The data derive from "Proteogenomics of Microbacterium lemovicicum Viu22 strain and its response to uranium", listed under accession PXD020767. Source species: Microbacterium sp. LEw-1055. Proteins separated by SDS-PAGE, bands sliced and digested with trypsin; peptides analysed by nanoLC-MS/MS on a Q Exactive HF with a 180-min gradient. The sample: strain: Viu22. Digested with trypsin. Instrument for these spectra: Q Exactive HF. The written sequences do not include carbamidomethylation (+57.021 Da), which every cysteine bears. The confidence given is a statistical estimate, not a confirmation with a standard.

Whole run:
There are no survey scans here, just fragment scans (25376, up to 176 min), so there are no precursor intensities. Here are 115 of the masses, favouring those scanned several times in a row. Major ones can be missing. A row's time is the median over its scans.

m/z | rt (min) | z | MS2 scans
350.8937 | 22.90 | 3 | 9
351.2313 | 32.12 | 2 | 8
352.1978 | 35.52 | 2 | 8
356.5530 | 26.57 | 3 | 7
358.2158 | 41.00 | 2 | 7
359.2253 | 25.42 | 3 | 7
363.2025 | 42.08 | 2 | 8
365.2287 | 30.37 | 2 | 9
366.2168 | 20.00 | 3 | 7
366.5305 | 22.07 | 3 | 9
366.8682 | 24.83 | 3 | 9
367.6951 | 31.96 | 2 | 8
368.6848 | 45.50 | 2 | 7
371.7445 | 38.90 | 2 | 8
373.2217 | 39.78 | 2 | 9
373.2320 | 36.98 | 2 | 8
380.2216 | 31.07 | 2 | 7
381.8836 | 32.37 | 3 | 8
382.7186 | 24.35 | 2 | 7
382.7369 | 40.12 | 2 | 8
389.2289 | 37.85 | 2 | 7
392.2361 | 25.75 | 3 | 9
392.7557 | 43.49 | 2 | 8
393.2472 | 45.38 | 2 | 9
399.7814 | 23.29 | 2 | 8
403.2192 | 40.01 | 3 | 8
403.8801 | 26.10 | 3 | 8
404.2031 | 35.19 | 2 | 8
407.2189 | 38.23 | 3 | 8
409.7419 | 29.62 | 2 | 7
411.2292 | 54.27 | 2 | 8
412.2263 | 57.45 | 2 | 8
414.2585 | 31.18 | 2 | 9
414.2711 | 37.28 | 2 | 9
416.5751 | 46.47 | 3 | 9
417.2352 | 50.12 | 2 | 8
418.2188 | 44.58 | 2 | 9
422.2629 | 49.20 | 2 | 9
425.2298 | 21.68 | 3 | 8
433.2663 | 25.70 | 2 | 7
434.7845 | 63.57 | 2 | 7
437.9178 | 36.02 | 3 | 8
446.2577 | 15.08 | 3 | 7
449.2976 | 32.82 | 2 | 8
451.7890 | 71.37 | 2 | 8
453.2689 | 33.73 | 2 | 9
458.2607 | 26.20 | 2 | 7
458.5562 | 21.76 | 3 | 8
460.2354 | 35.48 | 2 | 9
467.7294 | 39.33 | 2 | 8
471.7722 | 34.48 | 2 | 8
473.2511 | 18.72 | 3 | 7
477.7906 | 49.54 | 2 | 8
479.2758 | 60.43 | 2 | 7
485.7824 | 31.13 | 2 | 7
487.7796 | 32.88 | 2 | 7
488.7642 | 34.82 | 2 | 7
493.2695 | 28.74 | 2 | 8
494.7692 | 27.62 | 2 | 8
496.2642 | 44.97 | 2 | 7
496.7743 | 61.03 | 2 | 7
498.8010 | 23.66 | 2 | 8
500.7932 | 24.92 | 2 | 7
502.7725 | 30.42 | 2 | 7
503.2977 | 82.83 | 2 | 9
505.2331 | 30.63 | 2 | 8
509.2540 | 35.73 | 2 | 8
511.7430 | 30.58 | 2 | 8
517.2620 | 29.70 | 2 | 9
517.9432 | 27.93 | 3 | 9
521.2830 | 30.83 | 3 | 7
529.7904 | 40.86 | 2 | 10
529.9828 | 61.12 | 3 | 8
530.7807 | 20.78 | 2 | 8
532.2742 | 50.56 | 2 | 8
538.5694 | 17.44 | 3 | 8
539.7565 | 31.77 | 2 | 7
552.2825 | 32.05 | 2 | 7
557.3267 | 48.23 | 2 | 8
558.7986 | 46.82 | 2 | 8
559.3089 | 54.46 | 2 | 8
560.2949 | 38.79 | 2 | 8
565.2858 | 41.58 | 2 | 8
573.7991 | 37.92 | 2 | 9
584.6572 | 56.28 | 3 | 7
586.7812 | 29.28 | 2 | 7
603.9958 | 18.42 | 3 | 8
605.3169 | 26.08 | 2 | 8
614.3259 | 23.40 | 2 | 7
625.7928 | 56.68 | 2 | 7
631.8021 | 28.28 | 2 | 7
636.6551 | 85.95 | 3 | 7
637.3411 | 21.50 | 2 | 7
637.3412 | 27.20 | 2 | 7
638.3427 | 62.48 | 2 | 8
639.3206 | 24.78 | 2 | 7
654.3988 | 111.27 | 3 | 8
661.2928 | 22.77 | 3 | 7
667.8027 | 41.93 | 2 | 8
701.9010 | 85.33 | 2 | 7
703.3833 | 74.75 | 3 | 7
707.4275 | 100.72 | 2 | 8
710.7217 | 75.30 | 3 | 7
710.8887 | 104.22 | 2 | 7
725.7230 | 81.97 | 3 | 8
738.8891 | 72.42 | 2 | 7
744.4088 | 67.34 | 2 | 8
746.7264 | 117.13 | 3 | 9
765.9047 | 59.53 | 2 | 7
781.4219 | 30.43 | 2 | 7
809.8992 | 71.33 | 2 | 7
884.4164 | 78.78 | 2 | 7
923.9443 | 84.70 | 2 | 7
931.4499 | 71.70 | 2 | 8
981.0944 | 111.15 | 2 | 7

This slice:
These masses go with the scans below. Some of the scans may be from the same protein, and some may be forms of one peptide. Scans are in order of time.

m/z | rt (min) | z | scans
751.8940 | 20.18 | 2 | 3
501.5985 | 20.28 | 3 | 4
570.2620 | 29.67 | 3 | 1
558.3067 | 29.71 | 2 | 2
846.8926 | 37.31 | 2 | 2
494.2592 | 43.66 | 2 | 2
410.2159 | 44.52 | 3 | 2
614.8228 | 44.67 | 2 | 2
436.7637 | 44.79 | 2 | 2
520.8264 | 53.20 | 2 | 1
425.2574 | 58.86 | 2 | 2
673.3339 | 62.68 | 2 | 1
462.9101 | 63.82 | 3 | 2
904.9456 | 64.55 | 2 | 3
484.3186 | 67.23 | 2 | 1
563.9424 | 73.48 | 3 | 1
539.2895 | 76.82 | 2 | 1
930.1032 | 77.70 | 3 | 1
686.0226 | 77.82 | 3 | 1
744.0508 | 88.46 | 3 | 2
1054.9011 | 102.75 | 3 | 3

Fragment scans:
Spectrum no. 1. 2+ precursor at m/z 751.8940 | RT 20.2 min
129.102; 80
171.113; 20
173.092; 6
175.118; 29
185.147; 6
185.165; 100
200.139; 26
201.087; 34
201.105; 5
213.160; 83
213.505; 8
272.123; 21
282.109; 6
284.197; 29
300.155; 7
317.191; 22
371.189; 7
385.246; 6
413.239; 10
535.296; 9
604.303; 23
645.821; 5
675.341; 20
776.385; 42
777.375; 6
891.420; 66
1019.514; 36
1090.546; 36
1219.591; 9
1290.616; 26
Fragment assignments: 171.113 [internal VA], 173.092 [internal TA], 175.118 [y1], 185.165 [a2], 200.139 [internal AK], 201.087 [internal AE], 213.160 [b2], 272.123 [internal AEA], 284.197 [b3], 300.155 [internal VAE], 317.191 [y3], 371.189 [internal VAEA], 385.246 [a4], 413.239 [b4], 604.303 [y6], 645.821 [y13^2+], 675.341 [y7], 776.385 [y8], 891.420 [y9], 1019.514 [y10], 1090.546 [y11], 1219.591 [y12], 1290.616 [y13]
Leading candidate: IVAEAKDTASAEAAR
Confidence in the match: confident

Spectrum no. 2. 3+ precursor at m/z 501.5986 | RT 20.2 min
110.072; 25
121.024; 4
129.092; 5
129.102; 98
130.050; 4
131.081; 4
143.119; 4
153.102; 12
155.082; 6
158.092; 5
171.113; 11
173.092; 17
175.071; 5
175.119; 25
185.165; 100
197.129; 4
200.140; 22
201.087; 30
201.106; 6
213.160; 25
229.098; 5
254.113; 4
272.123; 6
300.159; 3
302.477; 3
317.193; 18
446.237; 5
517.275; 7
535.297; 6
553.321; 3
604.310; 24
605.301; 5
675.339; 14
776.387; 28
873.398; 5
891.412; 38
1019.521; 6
Same neutral mass as scan 1, at another charge and at about the same time. Shared peaks include scan 1's b2, y1, y3, y6, y7, y8, y9 and y10.
Fragment assignments: 143.119 [internal VA-CO], 155.082 [internal TA-H2O], 158.092 [y1-NH3], 171.113 [internal VA], 173.092 [internal TA], 175.119 [y1], 185.165 [a2], 200.140 [internal AK], 201.087 [internal AE], 213.160 [b2], 254.113 [internal AEA-H2O], 272.123 [internal AEA], 317.193 [y3], 446.237 [y4], 517.275 [y5], 604.310 [y6], 675.339 [y7], 776.387 [y8], 873.398 [y9-H2O], 891.412 [y9], 1019.521 [y10]
Leading candidate: IVAEAKDTASAEAAR
Confidence in the match: confident

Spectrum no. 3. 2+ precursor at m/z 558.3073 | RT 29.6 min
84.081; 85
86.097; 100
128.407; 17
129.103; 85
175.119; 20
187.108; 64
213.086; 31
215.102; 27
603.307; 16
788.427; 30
Fragment assignments: 84.081 [immonium K-NH3], 86.097 [immonium L/I], 175.119 [y1], 187.108 [a2], 215.102 [b2], 603.307 [y5], 788.427 [y7]
Leading candidate: DVIGKEGLER
Confidence in the match: fairly confident

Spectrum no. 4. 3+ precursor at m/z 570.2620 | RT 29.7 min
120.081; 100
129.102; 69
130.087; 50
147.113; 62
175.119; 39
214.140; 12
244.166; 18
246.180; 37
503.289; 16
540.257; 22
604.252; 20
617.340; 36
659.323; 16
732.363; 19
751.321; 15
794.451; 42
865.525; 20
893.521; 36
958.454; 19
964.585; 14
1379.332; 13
Fragment assignments: 120.081 [immonium F], 175.119 [y1], 503.289 [y4], 540.257 [b5-CH4SO], 604.252 [b5], 617.340 [y5], 732.363 [y6], 751.321 [b6], 958.454 [y8]
Leading candidate: AM(+15.99)RDNFPEDNTINR
Confidence in the match: fairly confident

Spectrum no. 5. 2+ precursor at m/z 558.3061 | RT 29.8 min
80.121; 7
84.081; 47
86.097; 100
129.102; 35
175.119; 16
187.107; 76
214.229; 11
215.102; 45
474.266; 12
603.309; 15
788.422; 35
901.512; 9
The same precursor as scan 3 and at about the same time. Shared peaks include scan 3's b2, y1, y5 and y7.
Fragment assignments: 84.081 [immonium K-NH3], 86.097 [immonium L/I], 175.119 [y1], 187.107 [a2], 215.102 [b2], 474.266 [y4], 603.309 [y5], 788.422 [y7], 901.512 [y8]
Leading candidate: DVIGKEGLER
Confidence in the match: confident

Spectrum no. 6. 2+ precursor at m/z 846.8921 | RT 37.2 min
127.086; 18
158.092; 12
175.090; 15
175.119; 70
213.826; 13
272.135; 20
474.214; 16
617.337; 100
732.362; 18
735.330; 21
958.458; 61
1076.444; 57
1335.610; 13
Against scan 4, this peptide measures about 15.99 Da lighter. Recurring here: that scan's y1, y5, y6 and y8. Moved by the same mass: scan 4's b6 to 735.330.
Fragment assignments: 158.092 [y1-NH3], 175.090 [a2], 175.119 [y1], 272.135 [y2-NH3], 474.214 [b4], 617.337 [y5], 732.362 [y6], 735.330 [b6], 958.458 [y8], 1076.444 [b9]
Leading candidate: AMRDNFPEDNTINR
Confidence in the match: fairly confident

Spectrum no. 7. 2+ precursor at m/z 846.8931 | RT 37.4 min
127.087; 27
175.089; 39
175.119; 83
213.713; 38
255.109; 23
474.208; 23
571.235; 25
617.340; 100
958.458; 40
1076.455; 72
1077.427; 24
The same precursor as scan 6 and at about the same time. Recurring here: that scan's b4, b9, y1, y5 and y8.
Fragment assignments: 175.089 [a2], 175.119 [y1], 474.208 [b4], 571.235 [b5-NH3], 617.340 [y5], 958.458 [y8], 1076.455 [b9]
Leading candidate: AMRDNFPEDNTINR
Confidence in the match: fairly confident

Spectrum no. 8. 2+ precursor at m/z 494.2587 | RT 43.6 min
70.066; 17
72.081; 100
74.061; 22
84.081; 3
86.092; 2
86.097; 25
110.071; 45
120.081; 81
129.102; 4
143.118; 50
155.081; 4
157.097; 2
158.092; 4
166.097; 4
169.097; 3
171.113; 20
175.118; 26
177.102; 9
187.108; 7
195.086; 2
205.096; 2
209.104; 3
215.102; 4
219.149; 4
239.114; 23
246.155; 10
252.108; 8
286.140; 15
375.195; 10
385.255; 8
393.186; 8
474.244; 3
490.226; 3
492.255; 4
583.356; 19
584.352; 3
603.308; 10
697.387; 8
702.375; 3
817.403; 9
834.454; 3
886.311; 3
Fragment assignments: 72.081 [immonium V], 86.097 [immonium L/I], 143.118 [a2], 158.092 [y1-NH3], 171.113 [b2], 175.118 [y1], 187.108 [internal VD-CO], 215.102 [internal VD], 246.155 [y2], 286.140 [b3], 375.195 [y3], 490.226 [y4], 603.308 [y5], 702.375 [y6], 817.403 [y7]
Leading candidate: AVDVLDEAR
Confidence in the match: confident

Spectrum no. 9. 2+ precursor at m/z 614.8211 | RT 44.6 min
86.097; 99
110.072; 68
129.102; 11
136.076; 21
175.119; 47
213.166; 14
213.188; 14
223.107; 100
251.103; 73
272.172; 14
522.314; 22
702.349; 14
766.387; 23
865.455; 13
Fragment assignments: 86.097 [immonium L/I], 110.072 [immonium H], 136.076 [immonium Y], 175.119 [y1], 223.107 [a2], 251.103 [b2], 272.172 [y2], 522.314 [y4], 766.387 [y6], 865.455 [y7]
Leading candidate: SYLVEDIHPR
Confidence in the match: confident

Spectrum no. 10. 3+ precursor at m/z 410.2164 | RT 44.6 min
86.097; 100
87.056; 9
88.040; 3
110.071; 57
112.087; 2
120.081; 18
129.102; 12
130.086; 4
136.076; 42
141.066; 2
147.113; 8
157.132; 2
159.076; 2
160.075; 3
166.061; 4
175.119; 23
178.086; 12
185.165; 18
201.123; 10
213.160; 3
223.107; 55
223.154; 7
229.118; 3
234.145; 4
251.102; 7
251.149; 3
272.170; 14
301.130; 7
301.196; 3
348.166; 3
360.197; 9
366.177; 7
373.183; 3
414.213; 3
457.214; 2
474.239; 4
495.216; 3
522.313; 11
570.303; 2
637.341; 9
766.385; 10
Same neutral mass as scan 9, in a different charge state and at about the same time. Shared peaks include scan 9's b2, y1, y2, y4 and y6.
Fragment assignments: 86.097 [immonium L/I], 88.040 [immonium D], 110.071 [immonium H], 112.087 [immonium R-NH3], 136.076 [immonium Y], 175.119 [y1], 185.165 [internal LV-CO], 201.123 [internal VE-CO], 213.160 [internal LV], 223.107 [a2], 223.154 [internal IH-CO], 229.118 [internal VE], 251.102 [b2], 251.149 [internal IH], 272.170 [y2], 366.177 [internal DIH], 495.216 [internal EDIH], 522.313 [y4], 637.341 [y5], 766.385 [y6]
Leading candidate: SYLVEDIHPR
Confidence in the match: confident

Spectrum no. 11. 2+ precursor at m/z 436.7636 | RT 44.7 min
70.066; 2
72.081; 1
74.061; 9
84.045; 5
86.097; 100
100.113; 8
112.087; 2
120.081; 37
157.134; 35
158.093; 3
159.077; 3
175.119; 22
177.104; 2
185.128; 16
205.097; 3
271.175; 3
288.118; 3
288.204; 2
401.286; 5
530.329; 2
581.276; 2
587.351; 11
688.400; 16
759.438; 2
Fragment assignments: 74.061 [immonium T], 84.045 [immonium E-H2O], 86.097 [immonium L/I], 112.087 [immonium R-NH3], 157.134 [a2], 158.093 [y1-NH3], 159.077 [internal TG], 175.119 [y1], 185.128 [b2], 271.175 [y2-NH3], 288.118 [internal TGE], 288.204 [y2], 401.286 [y3], 530.329 [y4], 587.351 [y5], 688.400 [y6], 759.438 [y7]
Leading candidate: LATGELLR
Confidence in the match: confident

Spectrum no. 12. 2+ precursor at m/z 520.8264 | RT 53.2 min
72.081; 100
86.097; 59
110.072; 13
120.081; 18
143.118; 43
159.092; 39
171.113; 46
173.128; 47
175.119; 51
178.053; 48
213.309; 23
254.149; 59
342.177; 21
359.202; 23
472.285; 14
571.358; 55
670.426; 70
Fragment assignments: 72.081 [immonium V], 86.097 [immonium L/I], 143.118 [a2], 171.113 [b2], 175.119 [y1], 254.149 [b3-H2O], 342.177 [y3-NH3], 359.202 [y3], 472.285 [y4], 571.358 [y5], 670.426 [y6]
Leading candidate: VATVVVLPSR
Confidence in the match: confident

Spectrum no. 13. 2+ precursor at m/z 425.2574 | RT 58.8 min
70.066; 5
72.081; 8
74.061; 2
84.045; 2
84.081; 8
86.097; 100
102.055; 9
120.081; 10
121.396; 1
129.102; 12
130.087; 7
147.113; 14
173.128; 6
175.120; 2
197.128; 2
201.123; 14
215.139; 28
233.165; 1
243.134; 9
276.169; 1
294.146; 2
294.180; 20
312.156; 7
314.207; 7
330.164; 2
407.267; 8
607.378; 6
Fragment assignments: 72.081 [immonium V], 74.061 [immonium T], 84.045 [immonium E-H2O], 84.081 [immonium K-NH3], 86.097 [immonium L/I], 102.055 [immonium E], 120.081 [immonium F], 129.102 [y1-H2O], 130.087 [y1-NH3], 147.113 [y1], 173.128 [internal TV-CO], 201.123 [internal TV], 215.139 [a2], 243.134 [b2], 276.169 [y2-H2O], 294.180 [y2], 312.156 [internal ETV-H2O], 314.207 [internal TVL], 330.164 [internal ETV], 407.267 [y3], 607.378 [y5]
Leading candidate: LETVLFK
Confidence in the match: confident

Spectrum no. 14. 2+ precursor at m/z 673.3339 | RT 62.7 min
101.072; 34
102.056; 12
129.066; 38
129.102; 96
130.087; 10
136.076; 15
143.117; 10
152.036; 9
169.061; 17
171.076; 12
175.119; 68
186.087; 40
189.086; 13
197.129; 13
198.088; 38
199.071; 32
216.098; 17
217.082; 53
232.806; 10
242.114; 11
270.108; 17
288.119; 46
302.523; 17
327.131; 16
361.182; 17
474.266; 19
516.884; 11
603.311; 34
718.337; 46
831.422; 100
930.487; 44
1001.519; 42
Fragment assignments: 101.072 [a2], 102.056 [immonium E], 129.066 [b2], 175.119 [y1], 189.086 [internal SE-CO], 198.088 [b3-H2O], 199.071 [internal SE-H2O], 216.098 [b3], 217.082 [internal SE], 270.108 [internal ASE-H2O], 288.119 [internal ASE], 327.131 [b4-H2O], 361.182 [y3], 474.266 [y4], 603.311 [y5], 718.337 [y6], 831.422 [y7], 930.487 [y8], 1001.519 [y9]
Leading candidate: GASEAVLDEIGER
Confidence in the match: confident

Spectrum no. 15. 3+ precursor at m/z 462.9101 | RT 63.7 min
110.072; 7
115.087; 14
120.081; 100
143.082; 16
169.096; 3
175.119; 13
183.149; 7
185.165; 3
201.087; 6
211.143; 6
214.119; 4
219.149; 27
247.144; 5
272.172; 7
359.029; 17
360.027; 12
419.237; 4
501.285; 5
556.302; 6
Fragment assignments: 110.072 [immonium H], 115.087 [internal AA-CO], 120.081 [immonium F], 143.082 [internal AA], 175.119 [y1], 201.087 [internal AE], 214.119 [internal AAA], 219.149 [a2], 247.144 [b2], 272.172 [y2], 419.237 [y3], 556.302 [y4]
Leading candidate: FVAAAEELHFPR
Confidence in the match: fairly confident

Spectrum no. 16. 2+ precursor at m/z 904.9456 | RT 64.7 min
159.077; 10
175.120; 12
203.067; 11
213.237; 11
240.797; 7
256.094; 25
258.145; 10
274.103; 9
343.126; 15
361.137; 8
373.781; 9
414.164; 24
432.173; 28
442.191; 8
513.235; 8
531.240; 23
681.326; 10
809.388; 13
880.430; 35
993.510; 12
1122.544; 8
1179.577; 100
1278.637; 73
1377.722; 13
Fragment assignments: 159.077 [b2], 175.120 [y1], 203.067 [internal SD], 256.094 [b3-H2O], 258.145 [internal SAV], 274.103 [b3], 343.126 [b4-H2O], 361.137 [b4], 414.164 [b5-H2O], 432.173 [b5], 513.235 [b6-H2O], 531.240 [b6], 681.326 [y6], 809.388 [y7], 880.430 [y8], 993.510 [y9], 1122.544 [y10], 1179.577 [y11], 1278.637 [y12], 1377.722 [y13]
Leading candidate: ASDSAVVGELAQGTNYAR
Confidence in the match: confident

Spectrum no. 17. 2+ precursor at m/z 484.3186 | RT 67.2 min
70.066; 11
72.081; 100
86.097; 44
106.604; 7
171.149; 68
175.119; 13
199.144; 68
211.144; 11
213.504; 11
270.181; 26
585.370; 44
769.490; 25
Fragment assignments: 70.066 [immonium P], 72.081 [immonium V], 86.097 [immonium L/I], 171.149 [a2], 175.119 [y1], 199.144 [b2], 211.144 [internal LP], 270.181 [b3], 585.370 [y5], 769.490 [y7]
Leading candidate: VVALPLVTR
Confidence in the match: confident

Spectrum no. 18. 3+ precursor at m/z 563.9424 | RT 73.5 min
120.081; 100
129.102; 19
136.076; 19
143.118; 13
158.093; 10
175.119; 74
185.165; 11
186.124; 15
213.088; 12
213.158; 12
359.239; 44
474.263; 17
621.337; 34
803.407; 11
Fragment assignments: 120.081 [immonium F], 136.076 [immonium Y], 158.093 [y1-NH3], 175.119 [y1], 186.124 [b2], 359.239 [y3], 474.263 [y4], 621.337 [y5]
Leading candidate: GKVYFDTEEFDLAR
Confidence in the match: fairly confident

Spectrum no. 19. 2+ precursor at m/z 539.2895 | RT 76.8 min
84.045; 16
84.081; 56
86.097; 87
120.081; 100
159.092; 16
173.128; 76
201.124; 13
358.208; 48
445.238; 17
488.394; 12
Fragment assignments: 84.081 [immonium K-NH3], 86.097 [immonium L/I], 120.081 [immonium F], 159.092 [immonium W], 173.128 [a2], 201.124 [b2], 358.208 [y4], 445.238 [y5]
Leading candidate: SLFWVSPGGK
Confidence in the match: fairly confident

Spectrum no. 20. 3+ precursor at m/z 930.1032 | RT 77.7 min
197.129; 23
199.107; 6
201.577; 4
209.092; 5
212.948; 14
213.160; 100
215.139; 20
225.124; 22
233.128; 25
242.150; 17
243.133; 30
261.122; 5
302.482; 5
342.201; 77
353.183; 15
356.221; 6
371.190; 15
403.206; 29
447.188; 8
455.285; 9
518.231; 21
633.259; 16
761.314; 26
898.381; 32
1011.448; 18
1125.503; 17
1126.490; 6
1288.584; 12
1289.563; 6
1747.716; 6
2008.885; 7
Fragment assignments: 199.107 [internal PT], 213.160 [b2], 215.139 [internal IE-CO], 225.124 [internal IE-H2O], 233.128 [internal PY-CO], 242.150 [internal LQ], 243.133 [internal IE], 261.122 [internal PY], 342.201 [b3], 353.183 [internal ELQ-H2O], 371.190 [internal ELQ], 403.206 [y3], 447.188 [internal PYGE], 455.285 [b4], 518.231 [y4], 633.259 [y5], 761.314 [y6], 898.381 [y7], 1011.448 [y8], 1125.503 [y9], 1288.584 [y10], 1747.716 [y14]
Leading candidate: VIELQPTPYGECLYNLHQDDNNR
Confidence in the match: confident

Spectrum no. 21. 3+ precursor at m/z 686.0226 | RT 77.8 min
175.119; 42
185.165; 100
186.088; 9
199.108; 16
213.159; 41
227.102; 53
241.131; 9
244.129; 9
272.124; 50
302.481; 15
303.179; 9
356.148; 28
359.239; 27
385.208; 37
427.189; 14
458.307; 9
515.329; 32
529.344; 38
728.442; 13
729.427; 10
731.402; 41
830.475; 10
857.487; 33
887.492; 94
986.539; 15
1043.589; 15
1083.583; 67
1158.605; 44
Fragment assignments: 175.119 [y1], 186.088 [internal GAG], 356.148 [internal PEE], 359.239 [y3], 427.189 [b6-H2O], 458.307 [y4], 529.344 [y5], 728.442 [y7], 857.487 [y8], 986.539 [y9], 1083.583 [y10]
Leading candidate: SAGTGALVGAGMPEEAQAVALR
Confidence in the match: fairly confident
Probable second peptide in the scan: LVDGVGVTDVLAGR [z=2] - 213.159 [b2], 303.179 [y3], 385.208 [b4], 515.329 [y5], 731.402 [y7], 830.475 [y8], 887.492 [y9], 1043.589 [y11], 1158.605 [y12]

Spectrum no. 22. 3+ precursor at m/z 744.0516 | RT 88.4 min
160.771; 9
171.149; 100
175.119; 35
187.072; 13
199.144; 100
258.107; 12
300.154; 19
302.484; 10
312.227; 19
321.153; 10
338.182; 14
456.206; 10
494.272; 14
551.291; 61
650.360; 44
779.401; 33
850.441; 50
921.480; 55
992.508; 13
Fragment assignments: 171.149 [a2], 175.119 [y1], 187.072 [internal AD], 199.144 [b2], 258.107 [internal AGE], 300.154 [internal IAD], 312.227 [b3], 321.153 [y2-NH3], 338.182 [y2], 456.206 [internal PTAGE], 494.272 [y4], 551.291 [y5], 650.360 [y6], 779.401 [y7], 850.441 [y8], 921.480 [y9], 992.508 [y10]
Leading candidate: VVIADVDPTAGEAAAAEVGGVYR
Confidence in the match: confident

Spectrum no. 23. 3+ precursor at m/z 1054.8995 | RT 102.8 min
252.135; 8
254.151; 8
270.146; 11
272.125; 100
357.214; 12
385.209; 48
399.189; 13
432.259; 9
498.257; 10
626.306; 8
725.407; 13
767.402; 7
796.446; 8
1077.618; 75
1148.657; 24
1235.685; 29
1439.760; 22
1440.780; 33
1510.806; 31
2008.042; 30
Fragment assignments: 252.135 [internal PAT-H2O], 270.146 [internal PAT], 272.125 [b3], 357.214 [a4], 385.209 [b4], 399.189 [internal PATE], 432.259 [y4], 498.257 [internal PATEV], 725.407 [y7], 767.402 [b8-H2O], 796.446 [y8], 1077.618 [y11], 1148.657 [y12], 1235.685 [y13], 1439.760 [y15], 1510.806 [y16], 2008.042 [y21]
Leading candidate: AAELIGETVATVPATEVAGFSAPALAGHVGSLR
Confidence in the match: fairly confident

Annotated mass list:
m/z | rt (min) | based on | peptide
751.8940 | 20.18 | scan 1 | IVAEAKDTASAEAAR
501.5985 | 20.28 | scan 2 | IVAEAKDTASAEAAR
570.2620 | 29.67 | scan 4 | AM(+15.99)RDNFPEDNTINR
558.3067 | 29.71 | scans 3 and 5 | DVIGKEGLER
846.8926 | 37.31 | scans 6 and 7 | AMRDNFPEDNTINR
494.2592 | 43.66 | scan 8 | AVDVLDEAR
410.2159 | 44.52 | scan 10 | SYLVEDIHPR
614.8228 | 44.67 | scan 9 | SYLVEDIHPR
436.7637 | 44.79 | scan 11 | LATGELLR
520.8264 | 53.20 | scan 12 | VATVVVLPSR
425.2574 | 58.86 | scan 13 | LETVLFK
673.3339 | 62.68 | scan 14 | GASEAVLDEIGER
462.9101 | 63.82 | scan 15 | FVAAAEELHFPR
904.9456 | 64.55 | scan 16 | ASDSAVVGELAQGTNYAR
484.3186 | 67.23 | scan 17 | VVALPLVTR
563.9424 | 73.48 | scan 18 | GKVYFDTEEFDLAR
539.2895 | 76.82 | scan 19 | SLFWVSPGGK
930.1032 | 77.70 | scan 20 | VIELQPTPYGECLYNLHQDDNNR
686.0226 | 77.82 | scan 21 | SAGTGALVGAGMPEEAQAVALR
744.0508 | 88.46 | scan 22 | VVIADVDPTAGEAAAAEVGGVYR
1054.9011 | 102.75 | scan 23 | AAELIGETVATVPATEVAGFSAPALAGHVGSLR